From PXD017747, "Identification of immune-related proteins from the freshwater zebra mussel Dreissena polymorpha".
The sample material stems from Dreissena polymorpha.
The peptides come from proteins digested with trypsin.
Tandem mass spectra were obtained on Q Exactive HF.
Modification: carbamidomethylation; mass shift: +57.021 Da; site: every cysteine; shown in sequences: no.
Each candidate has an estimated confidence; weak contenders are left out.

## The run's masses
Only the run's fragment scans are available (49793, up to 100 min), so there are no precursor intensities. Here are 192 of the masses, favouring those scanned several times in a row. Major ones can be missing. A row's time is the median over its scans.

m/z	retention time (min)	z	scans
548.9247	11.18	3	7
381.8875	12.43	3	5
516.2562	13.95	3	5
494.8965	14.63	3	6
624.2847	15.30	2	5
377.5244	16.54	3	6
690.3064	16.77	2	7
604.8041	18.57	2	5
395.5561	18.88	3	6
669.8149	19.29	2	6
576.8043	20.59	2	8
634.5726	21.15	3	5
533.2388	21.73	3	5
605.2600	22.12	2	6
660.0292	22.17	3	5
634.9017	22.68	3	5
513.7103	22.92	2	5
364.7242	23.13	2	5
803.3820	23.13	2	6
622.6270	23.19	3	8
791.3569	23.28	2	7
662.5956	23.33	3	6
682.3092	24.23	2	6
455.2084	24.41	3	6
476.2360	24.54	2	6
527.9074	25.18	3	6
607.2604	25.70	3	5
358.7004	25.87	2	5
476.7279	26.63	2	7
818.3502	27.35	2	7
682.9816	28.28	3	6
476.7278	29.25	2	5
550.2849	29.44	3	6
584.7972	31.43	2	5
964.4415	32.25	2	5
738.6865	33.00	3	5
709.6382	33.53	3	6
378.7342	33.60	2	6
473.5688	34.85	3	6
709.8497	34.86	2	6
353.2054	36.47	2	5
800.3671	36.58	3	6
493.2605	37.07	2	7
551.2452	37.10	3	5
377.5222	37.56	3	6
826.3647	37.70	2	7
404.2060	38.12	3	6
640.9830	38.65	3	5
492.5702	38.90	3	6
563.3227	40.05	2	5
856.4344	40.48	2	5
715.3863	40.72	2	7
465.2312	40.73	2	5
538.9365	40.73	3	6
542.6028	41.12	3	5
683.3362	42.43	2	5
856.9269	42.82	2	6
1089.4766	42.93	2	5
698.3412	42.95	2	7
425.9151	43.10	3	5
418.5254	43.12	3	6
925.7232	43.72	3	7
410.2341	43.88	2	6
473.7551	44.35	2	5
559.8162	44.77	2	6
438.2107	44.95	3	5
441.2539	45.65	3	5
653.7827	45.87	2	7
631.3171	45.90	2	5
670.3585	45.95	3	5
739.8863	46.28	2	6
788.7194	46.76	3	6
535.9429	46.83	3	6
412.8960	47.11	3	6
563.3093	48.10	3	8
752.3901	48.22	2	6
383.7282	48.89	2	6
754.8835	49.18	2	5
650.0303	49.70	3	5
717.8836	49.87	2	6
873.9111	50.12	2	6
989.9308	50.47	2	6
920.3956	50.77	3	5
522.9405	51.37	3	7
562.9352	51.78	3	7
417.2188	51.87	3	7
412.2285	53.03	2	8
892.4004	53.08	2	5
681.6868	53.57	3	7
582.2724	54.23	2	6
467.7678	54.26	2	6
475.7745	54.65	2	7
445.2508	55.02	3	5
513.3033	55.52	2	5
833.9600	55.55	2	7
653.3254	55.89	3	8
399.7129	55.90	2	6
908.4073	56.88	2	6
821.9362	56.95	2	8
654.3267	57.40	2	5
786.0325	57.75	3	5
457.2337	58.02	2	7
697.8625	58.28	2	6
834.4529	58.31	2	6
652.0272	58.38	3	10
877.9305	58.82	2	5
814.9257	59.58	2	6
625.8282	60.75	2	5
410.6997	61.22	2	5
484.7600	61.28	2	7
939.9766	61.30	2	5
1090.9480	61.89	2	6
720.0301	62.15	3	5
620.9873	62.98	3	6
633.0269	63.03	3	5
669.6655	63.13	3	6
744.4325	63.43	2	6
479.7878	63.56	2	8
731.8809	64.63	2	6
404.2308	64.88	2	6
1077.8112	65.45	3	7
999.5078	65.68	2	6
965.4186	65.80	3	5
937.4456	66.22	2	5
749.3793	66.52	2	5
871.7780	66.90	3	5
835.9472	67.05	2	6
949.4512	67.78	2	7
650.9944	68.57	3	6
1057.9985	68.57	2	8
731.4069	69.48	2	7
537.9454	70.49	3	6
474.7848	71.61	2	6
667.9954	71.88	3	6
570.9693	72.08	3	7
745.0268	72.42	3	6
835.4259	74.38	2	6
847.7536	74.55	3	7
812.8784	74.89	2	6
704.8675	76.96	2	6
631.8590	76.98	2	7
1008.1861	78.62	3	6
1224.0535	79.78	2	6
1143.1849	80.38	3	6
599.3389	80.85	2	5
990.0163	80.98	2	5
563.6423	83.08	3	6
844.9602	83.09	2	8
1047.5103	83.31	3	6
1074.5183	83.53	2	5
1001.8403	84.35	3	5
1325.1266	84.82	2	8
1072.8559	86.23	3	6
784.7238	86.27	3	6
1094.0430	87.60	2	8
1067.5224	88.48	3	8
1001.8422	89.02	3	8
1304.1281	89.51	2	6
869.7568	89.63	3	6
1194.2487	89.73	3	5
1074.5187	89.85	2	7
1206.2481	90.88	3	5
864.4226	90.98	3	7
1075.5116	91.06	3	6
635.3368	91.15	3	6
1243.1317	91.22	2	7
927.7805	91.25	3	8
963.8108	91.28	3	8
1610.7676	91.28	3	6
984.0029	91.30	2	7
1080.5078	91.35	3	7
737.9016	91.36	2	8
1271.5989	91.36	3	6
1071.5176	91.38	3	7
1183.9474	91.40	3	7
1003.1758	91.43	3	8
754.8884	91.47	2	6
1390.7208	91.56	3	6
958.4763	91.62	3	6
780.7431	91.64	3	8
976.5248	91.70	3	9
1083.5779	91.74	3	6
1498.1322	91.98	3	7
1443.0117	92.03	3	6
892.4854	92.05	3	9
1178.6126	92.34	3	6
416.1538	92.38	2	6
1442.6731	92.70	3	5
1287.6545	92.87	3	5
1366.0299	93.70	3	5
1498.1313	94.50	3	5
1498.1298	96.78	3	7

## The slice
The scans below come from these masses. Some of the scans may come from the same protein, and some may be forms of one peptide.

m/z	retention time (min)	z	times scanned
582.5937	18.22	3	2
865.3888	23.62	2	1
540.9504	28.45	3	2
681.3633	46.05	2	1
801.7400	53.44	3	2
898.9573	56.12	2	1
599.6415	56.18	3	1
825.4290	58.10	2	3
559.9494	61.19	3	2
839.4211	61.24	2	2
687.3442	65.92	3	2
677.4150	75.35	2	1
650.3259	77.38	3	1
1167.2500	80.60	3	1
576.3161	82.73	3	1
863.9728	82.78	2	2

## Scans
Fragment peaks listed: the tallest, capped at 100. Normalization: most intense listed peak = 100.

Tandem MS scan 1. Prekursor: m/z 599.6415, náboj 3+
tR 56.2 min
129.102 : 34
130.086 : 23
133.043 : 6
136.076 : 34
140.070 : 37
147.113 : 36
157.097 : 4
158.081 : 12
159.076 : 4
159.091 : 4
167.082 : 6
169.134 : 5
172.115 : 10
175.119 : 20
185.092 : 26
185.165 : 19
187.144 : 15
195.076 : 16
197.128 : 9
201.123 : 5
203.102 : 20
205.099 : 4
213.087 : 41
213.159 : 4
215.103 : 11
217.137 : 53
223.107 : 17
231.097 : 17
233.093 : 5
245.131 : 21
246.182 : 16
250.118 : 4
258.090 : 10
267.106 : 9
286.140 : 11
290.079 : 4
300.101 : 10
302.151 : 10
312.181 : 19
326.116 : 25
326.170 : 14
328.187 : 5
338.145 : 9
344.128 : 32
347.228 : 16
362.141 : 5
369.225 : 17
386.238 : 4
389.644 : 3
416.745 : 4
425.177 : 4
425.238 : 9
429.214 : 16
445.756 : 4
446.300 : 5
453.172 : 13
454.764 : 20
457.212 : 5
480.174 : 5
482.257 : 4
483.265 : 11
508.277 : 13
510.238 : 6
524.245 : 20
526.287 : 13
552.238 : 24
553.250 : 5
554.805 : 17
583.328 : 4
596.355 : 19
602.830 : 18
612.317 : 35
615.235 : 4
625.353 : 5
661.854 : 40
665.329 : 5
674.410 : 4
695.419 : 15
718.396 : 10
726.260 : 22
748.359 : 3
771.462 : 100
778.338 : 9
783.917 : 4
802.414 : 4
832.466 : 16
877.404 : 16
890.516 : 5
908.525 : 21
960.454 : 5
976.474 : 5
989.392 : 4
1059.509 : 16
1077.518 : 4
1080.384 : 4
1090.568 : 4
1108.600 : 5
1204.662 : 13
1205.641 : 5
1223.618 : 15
Possible sequences:
1) ETMIVDAEHPVEVTVK (0.99)
Assignments:
129.10,y1-18
130.09,y1-17
147.11,y1
203.10,a2
213.09,b2-18
231.10,b2
246.18,y2
286.14,VDA internal
326.17,PVE internal
328.19,IVD internal
338.15,AEH internal
344.13,b3-18
347.23,y3
362.14,b3
386.24,y7(2+)
425.24,PVEV internal
445.76,y8-18(2+)
446.30,y4
453.17,DAEH internal
454.76,y8(2+)
457.21,b4-18
526.29,PVEVT internal
553.25,b10-18(2+)
554.81,y10(2+)
612.32,y11(2+)
625.35,PVEVTV internal
661.85,y12(2+)
674.41,y6
718.40,y13(2+)
771.46,y7
783.92,y14(2+)
890.52,y8-18
908.53,y8
1108.60,y10
1223.62,y11

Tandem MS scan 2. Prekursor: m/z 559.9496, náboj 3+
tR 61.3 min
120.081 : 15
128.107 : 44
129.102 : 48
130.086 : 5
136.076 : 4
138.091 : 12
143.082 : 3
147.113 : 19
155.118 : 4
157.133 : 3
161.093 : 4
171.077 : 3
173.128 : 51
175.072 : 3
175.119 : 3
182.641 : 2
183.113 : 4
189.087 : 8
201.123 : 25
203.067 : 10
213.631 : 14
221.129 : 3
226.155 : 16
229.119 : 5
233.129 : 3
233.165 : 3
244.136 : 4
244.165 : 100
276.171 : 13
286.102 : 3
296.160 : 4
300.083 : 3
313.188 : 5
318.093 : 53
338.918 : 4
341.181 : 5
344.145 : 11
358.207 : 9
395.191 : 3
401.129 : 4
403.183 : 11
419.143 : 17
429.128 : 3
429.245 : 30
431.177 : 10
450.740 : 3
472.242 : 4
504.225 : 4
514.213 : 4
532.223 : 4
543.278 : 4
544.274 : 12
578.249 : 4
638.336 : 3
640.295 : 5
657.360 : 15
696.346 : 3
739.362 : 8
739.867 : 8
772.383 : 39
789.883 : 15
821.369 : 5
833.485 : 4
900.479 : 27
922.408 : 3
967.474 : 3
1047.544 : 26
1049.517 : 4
Possible sequences:
1) VTSDDLFKDIDANPK (0.99)
Assignments:
120.08,F immonium
129.10,y1-18
130.09,y1-17
147.11,y1
161.09,TS-28 internal
171.08,TS-18 internal
173.13,a2
175.07,SD-28 internal
183.11,b2-18
189.09,TS internal
201.12,b2
203.07,SD internal
226.16,y2-18
229.12,DL internal
244.17,y2
276.17,FK internal
300.08,SDD-18 internal
318.09,SDD internal
341.18,y3-17
344.15,DDL internal
358.21,y3
403.18,b4
419.14,TSDD internal
429.25,y4
431.18,SDDL internal
450.74,y8(2+)
472.24,KDID internal
544.27,y5
638.34,y11(2+)
657.36,y6
739.36,y13(2+)
739.87,y13(2+) M+1
772.38,y7
789.88,y14(2+)
900.48,y8
1047.54,y9

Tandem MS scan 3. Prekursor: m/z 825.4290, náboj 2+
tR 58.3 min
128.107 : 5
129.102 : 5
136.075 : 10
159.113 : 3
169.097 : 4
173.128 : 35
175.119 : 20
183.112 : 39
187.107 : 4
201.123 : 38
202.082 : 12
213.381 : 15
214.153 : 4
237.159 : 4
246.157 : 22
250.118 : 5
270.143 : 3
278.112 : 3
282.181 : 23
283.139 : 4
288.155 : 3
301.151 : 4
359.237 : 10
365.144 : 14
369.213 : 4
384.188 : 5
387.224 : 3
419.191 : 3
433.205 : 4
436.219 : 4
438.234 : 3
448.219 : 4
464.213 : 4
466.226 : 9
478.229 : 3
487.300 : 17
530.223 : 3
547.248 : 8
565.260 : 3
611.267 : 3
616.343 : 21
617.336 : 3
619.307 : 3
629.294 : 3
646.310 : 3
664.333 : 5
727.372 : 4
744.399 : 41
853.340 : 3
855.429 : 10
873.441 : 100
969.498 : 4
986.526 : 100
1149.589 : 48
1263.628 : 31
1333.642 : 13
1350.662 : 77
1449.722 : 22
Possible sequences:
1) VTVSNYIEQEQIAR (0.99)
Assignments:
136.08,Y immonium
159.11,VS-28 internal
169.10,VS-18 internal
173.13,a2
175.12,y1
183.11,b2-18
187.11,VS internal
201.12,b2
202.08,SN internal
246.16,y2
250.12,NY-28 internal
270.14,TVS-18 internal
278.11,NY internal
282.18,b3-18
283.14,VSN-18 internal
288.16,TVS internal
301.15,VSN internal
359.24,y3
365.14,SNY internal
369.21,b4-18
387.22,b4
464.21,VSNY internal
478.23,SNYI internal
487.30,y4
616.34,y5
664.33,b6
727.37,y6-17
744.40,y6
855.43,y7-18
873.44,y7
969.50,y8-17
986.53,y8
1149.59,y9
1263.63,y10
1333.64,y11-17
1350.66,y11
1449.72,y12

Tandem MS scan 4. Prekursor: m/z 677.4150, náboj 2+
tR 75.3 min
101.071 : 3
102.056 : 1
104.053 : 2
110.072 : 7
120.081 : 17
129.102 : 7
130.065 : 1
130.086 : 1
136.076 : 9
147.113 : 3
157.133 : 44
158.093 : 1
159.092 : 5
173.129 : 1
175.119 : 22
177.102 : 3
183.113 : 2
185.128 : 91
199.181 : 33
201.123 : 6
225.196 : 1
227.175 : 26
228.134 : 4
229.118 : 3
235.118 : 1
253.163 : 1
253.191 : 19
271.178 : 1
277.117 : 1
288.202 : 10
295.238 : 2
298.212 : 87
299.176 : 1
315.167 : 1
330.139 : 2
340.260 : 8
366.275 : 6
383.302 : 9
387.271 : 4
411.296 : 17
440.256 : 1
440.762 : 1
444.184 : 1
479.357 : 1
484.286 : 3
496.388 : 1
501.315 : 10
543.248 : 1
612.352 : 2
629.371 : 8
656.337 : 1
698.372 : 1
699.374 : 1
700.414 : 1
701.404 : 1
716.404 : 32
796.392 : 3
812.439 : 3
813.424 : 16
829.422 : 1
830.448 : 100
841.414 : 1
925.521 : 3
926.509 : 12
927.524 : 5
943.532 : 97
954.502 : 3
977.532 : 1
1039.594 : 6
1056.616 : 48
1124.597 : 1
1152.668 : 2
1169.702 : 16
Possible sequences:
1) ALLLLNSQNVLR (0.99)
Assignments:
101.07,Q immonium
157.13,a2
158.09,y1-17
175.12,y1
185.13,b2
199.18,LL-28 internal
227.18,LL internal
228.13,LN internal
271.18,y2-17
288.20,y2
298.21,b3
315.17,LNS internal
330.14,NSQ internal
340.26,LLL internal
383.30,a4
387.27,y3
411.30,b4
444.18,NSQN internal
484.29,y4-17
501.32,y4
612.35,y5-17
629.37,y5
699.37,y6-17
716.40,y6
812.44,y7-18
813.42,y7-17
830.45,y7
925.52,y8-18
926.51,y8-17
943.53,y8
1039.59,y9-17
1056.62,y9
1152.67,y10-17
1169.70,y10

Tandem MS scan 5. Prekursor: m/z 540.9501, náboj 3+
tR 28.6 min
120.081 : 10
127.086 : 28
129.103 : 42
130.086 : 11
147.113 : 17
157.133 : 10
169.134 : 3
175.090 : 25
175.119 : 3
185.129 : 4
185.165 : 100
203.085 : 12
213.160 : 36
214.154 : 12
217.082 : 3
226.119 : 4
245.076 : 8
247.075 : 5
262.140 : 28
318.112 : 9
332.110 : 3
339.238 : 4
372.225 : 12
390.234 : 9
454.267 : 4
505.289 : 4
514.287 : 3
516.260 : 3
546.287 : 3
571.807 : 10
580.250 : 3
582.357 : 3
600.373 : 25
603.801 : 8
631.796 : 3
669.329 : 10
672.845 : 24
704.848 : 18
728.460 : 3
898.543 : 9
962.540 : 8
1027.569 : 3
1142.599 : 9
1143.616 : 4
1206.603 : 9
Possible sequences:
1) VLAMDESM[Oxidation]KPIKDK (0.99)
Assignments:
129.10,y1-18
130.09,y1-17
147.11,y1
157.13,LA-28 internal
175.09,AM-28 internal
185.13,LA internal
185.17,a2
203.09,AM internal
213.16,b2
217.08,ES internal
245.08,DE internal
247.08,MD internal
262.14,y2
318.11,AMD internal
332.11,DES internal
339.24,KPI internal
372.23,y3-18
390.23,y3
454.27,PIKD internal
546.29,y9(2+)
571.81,y10-64(2+)
582.36,y5-18
600.37,y5
603.80,y10(2+)
669.33,y11(2+)
672.85,y12-64(2+)
704.85,y12(2+)
728.46,y6
962.54,y8
1142.60,y10-64
1206.60,y10

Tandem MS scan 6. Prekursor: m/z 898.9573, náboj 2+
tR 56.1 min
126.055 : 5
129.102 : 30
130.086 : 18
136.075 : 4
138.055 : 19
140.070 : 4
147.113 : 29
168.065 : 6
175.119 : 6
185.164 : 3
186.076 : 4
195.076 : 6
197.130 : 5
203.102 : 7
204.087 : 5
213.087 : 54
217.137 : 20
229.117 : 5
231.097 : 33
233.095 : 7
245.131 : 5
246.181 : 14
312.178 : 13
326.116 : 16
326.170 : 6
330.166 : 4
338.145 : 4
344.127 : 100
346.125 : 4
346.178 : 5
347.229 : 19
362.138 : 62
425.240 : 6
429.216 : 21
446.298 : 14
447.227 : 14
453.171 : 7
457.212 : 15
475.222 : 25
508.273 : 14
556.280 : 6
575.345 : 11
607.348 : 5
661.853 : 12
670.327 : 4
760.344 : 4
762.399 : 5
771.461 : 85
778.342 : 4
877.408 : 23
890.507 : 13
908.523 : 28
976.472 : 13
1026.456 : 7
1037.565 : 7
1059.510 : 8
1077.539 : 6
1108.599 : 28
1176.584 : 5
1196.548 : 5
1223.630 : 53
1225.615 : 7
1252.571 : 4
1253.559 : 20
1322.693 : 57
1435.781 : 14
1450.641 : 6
The same neutral mass as scan 1, at another charge and at about the same time. Recurring here: scan 1's y2, y3, y4, y7, y8, y10, y11 and y12(2+).
Possible sequences:
1) ETMIVDAEHPVEVTVK (0.99)
Assignments:
129.10,y1-18
130.09,y1-17
147.11,y1
197.13,PV internal
203.10,a2
213.09,b2-18
217.14,MI-28 internal
229.12,VE internal
231.10,b2
233.10,TM internal
245.13,MI internal
246.18,y2
326.17,PVE internal
330.17,EVT internal
338.15,AEH internal
344.13,b3-18
346.18,TMI internal
347.23,y3
362.14,b3
425.24,PVEV internal
446.30,y4
447.23,a4
453.17,DAEH internal
457.21,b4-18
475.22,b4
556.28,b5-18
575.35,y5
661.85,y12(2+)
771.46,y7
890.51,y8-18
908.52,y8
1026.46,b9
1037.57,y9
1108.60,y10
1223.63,y11
1322.69,y12
1435.78,y13

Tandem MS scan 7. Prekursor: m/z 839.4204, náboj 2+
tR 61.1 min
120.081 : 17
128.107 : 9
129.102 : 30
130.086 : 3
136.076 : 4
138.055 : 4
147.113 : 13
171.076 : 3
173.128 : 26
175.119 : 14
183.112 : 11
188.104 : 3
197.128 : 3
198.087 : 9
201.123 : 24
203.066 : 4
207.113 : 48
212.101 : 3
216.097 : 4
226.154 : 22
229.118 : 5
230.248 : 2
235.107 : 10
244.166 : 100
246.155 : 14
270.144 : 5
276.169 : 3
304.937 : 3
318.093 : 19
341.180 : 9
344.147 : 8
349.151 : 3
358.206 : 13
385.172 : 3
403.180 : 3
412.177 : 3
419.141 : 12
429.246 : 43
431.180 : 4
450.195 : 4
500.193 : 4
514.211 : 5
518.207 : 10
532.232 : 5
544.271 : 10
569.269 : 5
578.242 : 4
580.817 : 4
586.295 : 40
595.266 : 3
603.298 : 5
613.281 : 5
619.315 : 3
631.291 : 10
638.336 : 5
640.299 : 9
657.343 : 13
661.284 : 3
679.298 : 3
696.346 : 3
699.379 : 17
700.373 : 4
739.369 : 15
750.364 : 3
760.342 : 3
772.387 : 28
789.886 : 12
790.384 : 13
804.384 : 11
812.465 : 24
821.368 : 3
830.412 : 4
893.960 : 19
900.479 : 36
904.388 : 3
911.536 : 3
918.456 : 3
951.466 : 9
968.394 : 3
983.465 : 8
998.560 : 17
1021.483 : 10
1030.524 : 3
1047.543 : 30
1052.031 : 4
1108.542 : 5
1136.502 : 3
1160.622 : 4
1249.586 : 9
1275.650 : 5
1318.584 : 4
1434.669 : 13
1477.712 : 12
The same neutral mass as scan 2, at another charge and at about the same time. Recurring here: scan 2's y4, y5, y7, y8, y9, y11(2+), y13(2+) and y14(2+).
Possible sequences:
1) VTSDDLFKDIDANPK (0.99)
Assignments:
120.08,F immonium
129.10,y1-18
130.09,y1-17
147.11,y1
173.13,a2
183.11,b2-18
201.12,b2
203.07,SD internal
212.10,NP internal
226.15,y2-18
229.12,DL internal
244.17,y2
270.14,b3-18
276.17,FK internal
318.09,SDD internal
341.18,y3-17
344.15,DDL internal
358.21,y3
385.17,b4-18
403.18,b4
419.14,TSDD internal
429.25,y4
500.19,b5-18
518.21,b5
544.27,y5
580.82,y10(2+)
603.30,a6
613.28,b6-18
631.29,b6
638.34,y11(2+)
739.37,y13(2+)
760.34,b7-18
772.39,y7
789.89,y14(2+)
790.38,y14(2+) M+1
830.41,prec-18(2+)
900.48,y8
1021.48,b9
1030.52,y9-17
1047.54,y9
1160.62,y10
1249.59,b11
1275.65,y11
1434.67,b13
1477.71,y13

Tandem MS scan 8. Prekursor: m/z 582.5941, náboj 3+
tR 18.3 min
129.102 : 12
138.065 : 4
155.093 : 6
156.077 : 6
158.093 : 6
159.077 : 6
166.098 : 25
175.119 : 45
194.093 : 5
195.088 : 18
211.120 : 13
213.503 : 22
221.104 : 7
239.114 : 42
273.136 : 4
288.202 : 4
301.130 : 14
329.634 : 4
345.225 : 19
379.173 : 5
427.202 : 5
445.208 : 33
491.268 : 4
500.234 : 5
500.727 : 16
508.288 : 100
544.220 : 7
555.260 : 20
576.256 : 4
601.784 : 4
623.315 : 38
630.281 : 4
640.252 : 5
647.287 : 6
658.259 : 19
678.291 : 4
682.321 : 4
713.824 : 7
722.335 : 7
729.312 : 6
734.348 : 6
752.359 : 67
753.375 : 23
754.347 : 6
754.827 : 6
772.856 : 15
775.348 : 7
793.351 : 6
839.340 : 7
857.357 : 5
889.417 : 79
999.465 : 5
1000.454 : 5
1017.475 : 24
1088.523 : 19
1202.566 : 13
Possible sequences:
1) HTGTM[Oxidation]NAQHEDYGIR (0.99)
Assignments:
158.09,y1-17
159.08,TG internal
175.12,y1
211.12,a2
221.10,b2-18
239.11,b2
288.20,y2
329.63,b6(2+)
345.23,y3
379.17,b4-18
445.21,y7(2+)
491.27,y4-17
500.23,y8-18(2+)
500.73,y8-17(2+)
508.29,y4
544.22,b5
601.78,y10(2+)
623.32,y5
640.25,b6-18
658.26,b6
734.35,y6-18
752.36,y6
839.34,b8-18
857.36,b8
889.42,y7
999.47,y8-18
1000.45,y8-17
1017.48,y8
1088.52,y9
1202.57,y10

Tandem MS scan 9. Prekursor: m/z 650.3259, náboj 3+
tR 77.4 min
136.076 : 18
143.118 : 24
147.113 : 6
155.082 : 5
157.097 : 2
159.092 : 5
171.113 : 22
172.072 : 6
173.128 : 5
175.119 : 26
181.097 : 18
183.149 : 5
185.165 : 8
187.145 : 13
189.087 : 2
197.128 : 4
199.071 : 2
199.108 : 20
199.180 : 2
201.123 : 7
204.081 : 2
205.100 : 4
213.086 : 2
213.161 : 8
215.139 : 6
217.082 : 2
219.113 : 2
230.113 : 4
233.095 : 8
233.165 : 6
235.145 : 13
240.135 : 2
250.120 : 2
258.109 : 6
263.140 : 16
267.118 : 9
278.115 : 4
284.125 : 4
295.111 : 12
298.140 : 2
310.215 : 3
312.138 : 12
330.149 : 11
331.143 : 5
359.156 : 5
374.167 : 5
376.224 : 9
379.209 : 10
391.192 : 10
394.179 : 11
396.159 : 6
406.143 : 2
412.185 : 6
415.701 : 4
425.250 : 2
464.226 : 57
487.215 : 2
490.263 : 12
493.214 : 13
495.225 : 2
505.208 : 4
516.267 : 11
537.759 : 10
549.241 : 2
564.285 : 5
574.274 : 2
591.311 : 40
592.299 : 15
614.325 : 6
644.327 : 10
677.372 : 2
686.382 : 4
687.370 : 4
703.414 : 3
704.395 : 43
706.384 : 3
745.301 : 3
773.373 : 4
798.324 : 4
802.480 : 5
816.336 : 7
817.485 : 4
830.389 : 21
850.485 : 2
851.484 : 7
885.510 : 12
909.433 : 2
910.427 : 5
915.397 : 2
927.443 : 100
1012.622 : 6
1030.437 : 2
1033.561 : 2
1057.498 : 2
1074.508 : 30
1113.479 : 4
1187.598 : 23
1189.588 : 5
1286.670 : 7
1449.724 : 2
Possible sequences:
1) GLPTMYVLFPGEQHGFR (0.90)
Assignments:
136.08,Y immonium
143.12,a2
155.08,PG internal
171.11,b2
175.12,y1
181.10,PT-18 internal
185.17,VL-28 internal
199.11,PT internal
205.10,TM-28 internal
213.16,VL internal
230.11,EQ-28 internal
233.10,TM internal
235.15,YV-28 internal
258.11,EQ internal
263.14,YV internal
267.12,MY-28 internal
284.13,PGE internal
295.11,MY internal
312.14,PTM-18 internal
330.15,PTM internal
376.22,YVL internal
379.21,y3
394.18,MYV internal
396.16,TMY internal
412.19,PGEQ internal
415.70,y7(2+)
464.23,y8(2+)
493.21,PTMY internal
495.23,TMYV internal
516.27,y4
537.76,y9(2+)
549.24,PGEQH internal
644.33,y5
773.37,y6
830.39,y7
909.43,y8-18
910.43,y8-17
927.44,y8
1057.50,y9-17
1074.51,y9
1187.60,y10
1286.67,y11
1449.72,y12

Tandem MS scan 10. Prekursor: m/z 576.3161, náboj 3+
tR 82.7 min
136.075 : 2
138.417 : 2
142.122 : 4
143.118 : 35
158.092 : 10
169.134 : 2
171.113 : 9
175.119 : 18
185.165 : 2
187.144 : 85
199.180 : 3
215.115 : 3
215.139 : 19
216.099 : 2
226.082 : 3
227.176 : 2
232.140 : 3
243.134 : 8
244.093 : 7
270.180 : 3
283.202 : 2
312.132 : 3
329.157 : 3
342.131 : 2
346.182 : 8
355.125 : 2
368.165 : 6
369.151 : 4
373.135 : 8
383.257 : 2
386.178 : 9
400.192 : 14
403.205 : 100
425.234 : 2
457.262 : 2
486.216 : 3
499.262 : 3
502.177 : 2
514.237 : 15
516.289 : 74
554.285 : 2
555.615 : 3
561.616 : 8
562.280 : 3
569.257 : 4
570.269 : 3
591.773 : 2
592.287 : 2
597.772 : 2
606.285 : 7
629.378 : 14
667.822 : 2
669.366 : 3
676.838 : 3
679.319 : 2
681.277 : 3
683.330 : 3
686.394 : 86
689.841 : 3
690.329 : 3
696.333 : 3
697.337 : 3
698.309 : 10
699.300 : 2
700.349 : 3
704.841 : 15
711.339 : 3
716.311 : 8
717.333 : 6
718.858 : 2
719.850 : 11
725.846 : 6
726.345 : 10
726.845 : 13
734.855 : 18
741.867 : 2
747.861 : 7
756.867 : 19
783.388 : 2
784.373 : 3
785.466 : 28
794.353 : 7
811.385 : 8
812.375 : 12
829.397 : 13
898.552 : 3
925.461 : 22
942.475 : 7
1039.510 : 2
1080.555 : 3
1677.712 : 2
Possible sequences:
1) LENEETLLVGILGNGR (0.99)
Assignments:
143.12,GI-28 internal
158.09,y1-17
171.11,GI internal
175.12,y1
199.18,LL-28 internal
215.12,y2-17
215.14,a2
216.10,EN-28 internal
226.08,EN-18 internal
227.18,LL internal
232.14,y2
243.13,b2
244.09,EN internal
270.18,LVG internal
329.16,y3-17
346.18,y3
355.13,ENE-18 internal
373.14,ENE internal
386.18,y4-17
403.21,y4
457.26,ETLL internal
486.22,b4
499.26,y5-17
502.18,ENEE internal
516.29,y5
629.38,y6
669.37,y7-17
686.39,y7
698.31,b6-18
716.31,b6
785.47,y8
811.39,b7-18
812.38,b7-17
829.40,b7
898.55,y9
925.46,b8-17
942.48,b8
1080.56,b10-18

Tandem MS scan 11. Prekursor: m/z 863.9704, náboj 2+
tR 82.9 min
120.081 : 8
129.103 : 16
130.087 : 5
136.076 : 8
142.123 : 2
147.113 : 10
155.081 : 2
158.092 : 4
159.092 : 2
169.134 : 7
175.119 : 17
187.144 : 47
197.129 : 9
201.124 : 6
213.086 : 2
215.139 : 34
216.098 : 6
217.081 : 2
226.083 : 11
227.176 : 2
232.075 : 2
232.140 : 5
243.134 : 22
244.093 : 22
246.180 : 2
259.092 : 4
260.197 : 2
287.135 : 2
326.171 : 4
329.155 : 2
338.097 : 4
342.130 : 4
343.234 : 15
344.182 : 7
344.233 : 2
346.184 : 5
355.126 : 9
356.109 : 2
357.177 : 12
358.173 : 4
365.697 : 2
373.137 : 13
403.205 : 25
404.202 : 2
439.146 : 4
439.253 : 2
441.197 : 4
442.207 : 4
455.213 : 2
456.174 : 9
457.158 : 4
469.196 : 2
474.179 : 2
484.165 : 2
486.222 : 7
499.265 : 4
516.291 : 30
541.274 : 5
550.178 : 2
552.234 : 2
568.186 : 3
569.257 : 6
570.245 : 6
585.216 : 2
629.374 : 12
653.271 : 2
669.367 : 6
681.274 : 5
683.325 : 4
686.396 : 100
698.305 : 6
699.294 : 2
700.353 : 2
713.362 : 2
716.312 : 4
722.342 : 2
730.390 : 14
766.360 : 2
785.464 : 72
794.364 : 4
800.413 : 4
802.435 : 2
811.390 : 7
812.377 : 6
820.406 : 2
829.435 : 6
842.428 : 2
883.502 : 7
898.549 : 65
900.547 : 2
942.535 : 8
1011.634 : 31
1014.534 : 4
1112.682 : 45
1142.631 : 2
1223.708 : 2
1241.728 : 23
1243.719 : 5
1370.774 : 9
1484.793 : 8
The same neutral mass as scan 10, at another charge and at about the same time. Shared peaks include that scan's y2, y3, y4, y5, y6, y7, y8 and y9.
Possible sequences:
1) LENEETLLVGILGNGR (0.99)
Assignments:
158.09,y1-17
175.12,y1
215.14,a2
216.10,EN-28 internal
226.08,EN-18 internal
227.18,LL internal
232.14,y2
243.13,b2
244.09,EN internal
259.09,EE internal
326.17,ETL-18 internal
329.16,y3-17
344.18,ETL internal
346.18,y3
355.13,ENE-18 internal
357.18,b3
373.14,ENE internal
403.21,y4
469.20,b4-17
486.22,b4
499.27,y5-17
516.29,y5
629.37,y6
669.37,y7-17
686.40,y7
698.31,b6-18
716.31,b6
785.46,y8
811.39,b7-18
898.55,y9
1011.63,y10
1112.68,y11
1223.71,y12-18
1241.73,y12
1370.77,y13

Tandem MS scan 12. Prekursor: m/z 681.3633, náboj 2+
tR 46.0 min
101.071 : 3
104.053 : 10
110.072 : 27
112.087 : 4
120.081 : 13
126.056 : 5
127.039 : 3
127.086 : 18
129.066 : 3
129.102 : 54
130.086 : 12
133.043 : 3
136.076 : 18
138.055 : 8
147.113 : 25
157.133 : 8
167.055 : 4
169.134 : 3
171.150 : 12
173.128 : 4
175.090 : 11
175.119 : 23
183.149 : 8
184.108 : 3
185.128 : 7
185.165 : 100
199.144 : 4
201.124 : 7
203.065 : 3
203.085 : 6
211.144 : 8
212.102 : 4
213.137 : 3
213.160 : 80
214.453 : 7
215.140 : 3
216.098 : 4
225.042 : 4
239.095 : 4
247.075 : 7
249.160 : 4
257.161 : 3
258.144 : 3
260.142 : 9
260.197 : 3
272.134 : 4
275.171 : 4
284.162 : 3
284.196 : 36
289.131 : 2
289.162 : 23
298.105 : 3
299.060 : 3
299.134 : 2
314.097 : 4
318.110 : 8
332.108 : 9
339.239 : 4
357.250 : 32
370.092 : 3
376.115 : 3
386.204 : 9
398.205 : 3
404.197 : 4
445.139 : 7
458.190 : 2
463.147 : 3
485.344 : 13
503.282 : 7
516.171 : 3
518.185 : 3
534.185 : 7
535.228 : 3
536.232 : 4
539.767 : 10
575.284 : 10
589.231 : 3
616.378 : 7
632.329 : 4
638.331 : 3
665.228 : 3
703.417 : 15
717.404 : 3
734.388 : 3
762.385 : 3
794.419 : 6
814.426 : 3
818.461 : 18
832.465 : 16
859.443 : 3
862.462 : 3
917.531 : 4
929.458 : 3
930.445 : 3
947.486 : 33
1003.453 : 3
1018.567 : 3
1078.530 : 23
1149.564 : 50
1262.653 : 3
Compared with scan 5, the neutral mass is about 259.12 Da lighter. Recurring here: that scan's b2 and y1. Moved by the same mass, divided by the ion's charge: that scan's y8 to 703.42 (y6 here), y10 to 947.49 (y8 here), y11(2+) to 539.77 (y9(2+) here), y12(2+) to 575.28 (y10(2+) here).
Possible sequences:
1) VLAMDESMKPIK (0.99)
Assignments:
104.05,M immonium
129.10,y1-18
130.09,y1-17
147.11,y1
157.13,LA-28 internal
175.09,AM-28 internal
183.15,PI-28 internal
185.13,LA internal
185.17,a2
203.09,AM internal
211.14,PI internal
213.16,b2
247.08,MD internal
260.14,MK internal
260.20,y2
284.20,b3
314.10,DES-18 internal
318.11,AMD internal
332.11,DES internal
339.24,y3-18
357.25,y3
376.12,MDE internal
463.15,MDES internal
485.34,y4
539.77,y9(2+)
575.28,y10(2+)
703.42,y6
832.47,y7
947.49,y8
1078.53,y9
1149.56,y10
1262.65,y11

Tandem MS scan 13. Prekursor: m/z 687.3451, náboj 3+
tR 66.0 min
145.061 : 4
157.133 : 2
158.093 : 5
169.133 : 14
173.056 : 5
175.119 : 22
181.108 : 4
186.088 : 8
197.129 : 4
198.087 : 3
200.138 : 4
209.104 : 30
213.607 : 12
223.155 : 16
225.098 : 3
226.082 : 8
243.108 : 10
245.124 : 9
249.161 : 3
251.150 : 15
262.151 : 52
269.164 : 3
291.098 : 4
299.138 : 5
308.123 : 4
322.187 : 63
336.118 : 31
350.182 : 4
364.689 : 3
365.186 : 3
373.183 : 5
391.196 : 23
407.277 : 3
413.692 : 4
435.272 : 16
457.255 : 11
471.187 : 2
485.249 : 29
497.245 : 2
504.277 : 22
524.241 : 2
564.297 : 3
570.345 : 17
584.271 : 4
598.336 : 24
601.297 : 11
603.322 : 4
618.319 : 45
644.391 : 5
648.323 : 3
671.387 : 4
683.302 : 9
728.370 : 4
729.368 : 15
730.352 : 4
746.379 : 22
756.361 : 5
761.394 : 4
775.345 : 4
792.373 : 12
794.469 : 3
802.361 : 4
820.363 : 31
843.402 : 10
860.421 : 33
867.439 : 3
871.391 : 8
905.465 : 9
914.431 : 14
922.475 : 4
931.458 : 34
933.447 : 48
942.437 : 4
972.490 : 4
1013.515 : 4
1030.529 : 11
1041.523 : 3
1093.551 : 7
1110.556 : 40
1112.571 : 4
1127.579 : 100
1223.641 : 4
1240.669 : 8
Possible sequences:
1) DGYYLAHIPVANQNLESR (0.99)
Assignments:
145.06,a2
158.09,y1-17
169.13,PV-28 internal
173.06,b2
175.12,y1
181.11,AH-28 internal
186.09,AN internal
197.13,PV internal
209.10,AH internal
223.16,HI-28 internal
243.11,NQ internal
245.12,y2-17
251.15,HI internal
262.15,y2
308.12,a3
322.19,LAH internal
336.12,b3
364.69,y6-18(2+)
373.18,y3-18
391.20,y3
435.27,LAHI internal
485.25,YLAH internal
504.28,y4
564.30,y10(2+)
601.30,y5-17
618.32,y5
683.30,b6
728.37,y6-18
746.38,y6
820.36,b7
843.40,y7-17
860.42,y7
914.43,y8-17
931.46,y8
933.45,b8
1030.53,y9
1110.56,y10-17
1127.58,y10
1223.64,y11-17
1240.67,y11

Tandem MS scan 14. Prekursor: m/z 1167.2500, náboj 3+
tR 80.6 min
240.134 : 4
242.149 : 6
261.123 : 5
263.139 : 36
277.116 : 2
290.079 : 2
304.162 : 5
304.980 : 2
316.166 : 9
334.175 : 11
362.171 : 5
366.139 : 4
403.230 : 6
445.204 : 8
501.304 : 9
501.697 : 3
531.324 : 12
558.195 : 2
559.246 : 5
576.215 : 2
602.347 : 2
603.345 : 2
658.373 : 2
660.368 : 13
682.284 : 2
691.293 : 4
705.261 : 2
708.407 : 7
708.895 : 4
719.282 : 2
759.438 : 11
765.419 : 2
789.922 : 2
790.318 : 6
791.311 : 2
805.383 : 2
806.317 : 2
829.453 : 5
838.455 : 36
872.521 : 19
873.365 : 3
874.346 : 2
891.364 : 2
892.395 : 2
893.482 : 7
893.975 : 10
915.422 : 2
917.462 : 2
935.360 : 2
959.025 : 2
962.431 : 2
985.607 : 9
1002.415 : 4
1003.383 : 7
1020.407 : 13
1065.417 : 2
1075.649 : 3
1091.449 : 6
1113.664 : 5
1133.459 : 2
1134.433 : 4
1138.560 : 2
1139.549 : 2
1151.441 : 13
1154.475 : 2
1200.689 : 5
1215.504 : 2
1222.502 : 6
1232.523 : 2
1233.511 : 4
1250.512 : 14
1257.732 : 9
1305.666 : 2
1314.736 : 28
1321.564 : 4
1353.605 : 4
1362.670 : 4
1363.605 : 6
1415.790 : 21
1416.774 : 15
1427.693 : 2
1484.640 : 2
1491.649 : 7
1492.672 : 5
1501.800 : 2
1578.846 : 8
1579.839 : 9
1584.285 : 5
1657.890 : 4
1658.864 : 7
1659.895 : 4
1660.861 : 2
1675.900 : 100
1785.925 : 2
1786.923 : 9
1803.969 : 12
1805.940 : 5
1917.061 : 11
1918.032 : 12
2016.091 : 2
Possible sequences:
1) VYAPAFENCATEMVLQPYTGGSQILVEKVER (0.99)
Assignments:
240.13,APA internal
242.15,LQ internal
261.12,PY internal
263.14,b2
277.12,FE internal
304.16,y2
316.17,b3-18
334.18,b3
362.17,PYT internal
403.23,y3
531.32,y4
660.37,y5
708.41,y13(2+)
719.28,PAFENC internal
759.44,y6
789.92,y14(2+)
829.45,y15-18(2+)
838.46,y15(2+)
872.52,y7
893.48,y16-18(2+)
893.98,y16-17(2+)
959.03,y17(2+)
985.61,y8
1113.66,y9
1200.69,y10
1257.73,y11
1314.74,y12
1415.79,y13
1484.64,b13
1578.85,y14
1579.84,y14 M+1
1657.89,y15-18
1658.86,y15-17
1675.90,y15
1785.93,y16-18
1786.92,y16-17
1803.97,y16
1917.06,y17
2016.09,y18

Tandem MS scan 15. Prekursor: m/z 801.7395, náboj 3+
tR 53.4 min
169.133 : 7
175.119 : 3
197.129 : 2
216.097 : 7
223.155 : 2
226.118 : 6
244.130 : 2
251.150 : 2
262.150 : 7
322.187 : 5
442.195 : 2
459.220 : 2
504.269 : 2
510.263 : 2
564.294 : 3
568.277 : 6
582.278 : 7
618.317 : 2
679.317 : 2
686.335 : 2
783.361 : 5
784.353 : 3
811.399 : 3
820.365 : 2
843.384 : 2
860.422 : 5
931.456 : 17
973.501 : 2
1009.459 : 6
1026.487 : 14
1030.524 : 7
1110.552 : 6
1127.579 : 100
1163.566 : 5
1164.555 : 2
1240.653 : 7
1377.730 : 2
Against scan 13, the neutral mass is about 343.18 Da heavier. The peaks in common include scan 13's y2, y5, y7, y8, y9, y10, y10(2+) and y11. Shifted by that mass: scan 13's b6 to 1026.49 (b9 here).
Possible sequences:
1) TNKDGYYLAHIPVANQNLESR (0.99)
Assignments:
169.13,PV-28 internal
175.12,y1
197.13,PV internal
216.10,b2
223.16,HI-28 internal
244.13,y4-17(2+)
251.15,HI internal
262.15,y2
322.19,LAH internal
442.20,b4-17
459.22,b4
510.26,PVANQ internal
564.29,y10(2+)
582.28,b10(2+)
618.32,y5
860.42,y7
931.46,y8
1009.46,b9-17
1026.49,b9
1030.52,y9
1110.55,y10-17
1127.58,y10
1240.65,y11
1377.73,y12

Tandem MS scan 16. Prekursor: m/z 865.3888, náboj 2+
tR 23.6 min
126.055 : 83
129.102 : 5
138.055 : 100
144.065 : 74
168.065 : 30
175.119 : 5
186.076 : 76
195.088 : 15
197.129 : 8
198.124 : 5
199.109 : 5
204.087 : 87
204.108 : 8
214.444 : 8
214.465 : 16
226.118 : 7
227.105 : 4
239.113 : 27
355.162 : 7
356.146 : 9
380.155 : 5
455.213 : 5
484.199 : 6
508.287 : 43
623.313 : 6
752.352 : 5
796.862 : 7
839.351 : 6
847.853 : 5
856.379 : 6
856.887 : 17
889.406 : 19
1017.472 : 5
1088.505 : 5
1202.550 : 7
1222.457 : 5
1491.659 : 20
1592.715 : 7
Compared with scan 8, this peptide measures about 16.00 Da lighter. The peaks in common include scan 8's y1, y4, y5, y6, y7, y8, y9 and y10.
Possible sequences:
1) HTGTMNAQHEDYGIR (0.99)
Assignments:
175.12,y1
239.11,b2
508.29,y4
623.31,y5
752.35,y6
796.86,y14(2+)
856.38,prec-18(2+)
889.41,y7
1017.47,y8
1088.51,y9
1202.55,y10
1491.66,y13
1592.72,y14

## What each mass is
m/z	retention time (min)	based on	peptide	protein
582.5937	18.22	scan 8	HTGTM[Oxidation]NAQHEDYGIR	Complement component C3 (A0A9D4H4B5)
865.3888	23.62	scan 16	HTGTMNAQHEDYGIR	Complement component C3 (A0A9D4H4B5)
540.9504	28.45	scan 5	VLAMDESM[Oxidation]KPIKDK	Complement component C3 (A0A9D4H4B5)
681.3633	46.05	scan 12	VLAMDESMKPIK	Complement component C3 (A0A9D4H4B5)
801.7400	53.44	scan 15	TNKDGYYLAHIPVANQNLESR	Complement component C3 (A0A9D4H4B5)
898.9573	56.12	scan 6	ETMIVDAEHPVEVTVK	Complement component C3 (A0A9D4H4B5)
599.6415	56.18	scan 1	ETMIVDAEHPVEVTVK	Complement component C3 (A0A9D4H4B5)
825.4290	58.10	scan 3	VTVSNYIEQEQIAR	Complement component C3 (A0A9D4H4B5)
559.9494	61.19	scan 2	VTSDDLFKDIDANPK	Complement component C3 (A0A9D4H4B5)
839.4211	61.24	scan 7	VTSDDLFKDIDANPK	Complement component C3 (A0A9D4H4B5)
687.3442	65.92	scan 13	DGYYLAHIPVANQNLESR	Complement component C3 (A0A9D4H4B5)
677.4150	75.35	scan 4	ALLLLNSQNVLR	Complement component C3 (A0A9D4H4B5)
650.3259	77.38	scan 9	GLPTMYVLFPGEQHGFR	Peptidase S9 prolyl oligopeptidase catalytic domain-containing protein (A0A9D4R4M7)
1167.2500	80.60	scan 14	VYAPAFENCATEMVLQPYTGGSQILVEKVER	Complement component C3 (A0A9D4H4B5)
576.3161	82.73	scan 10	LENEETLLVGILGNGR	Complement component C3 (A0A9D4H4B5)
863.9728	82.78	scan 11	LENEETLLVGILGNGR	Complement component C3 (A0A9D4H4B5)

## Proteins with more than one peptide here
- Scans 1, 2, 3, 4, 5, 6, 7, 8, 10, 11, 12, 13, 14, 15 and 16: 11 peptides of Complement component C3 (DPMN_128616, A0A9D4H4B5). These scans cover residues 31-46, 65-95, 146-159, 400-420, 424-454, 579-590, 842-855 and 1039-1053 of its 1083 residues.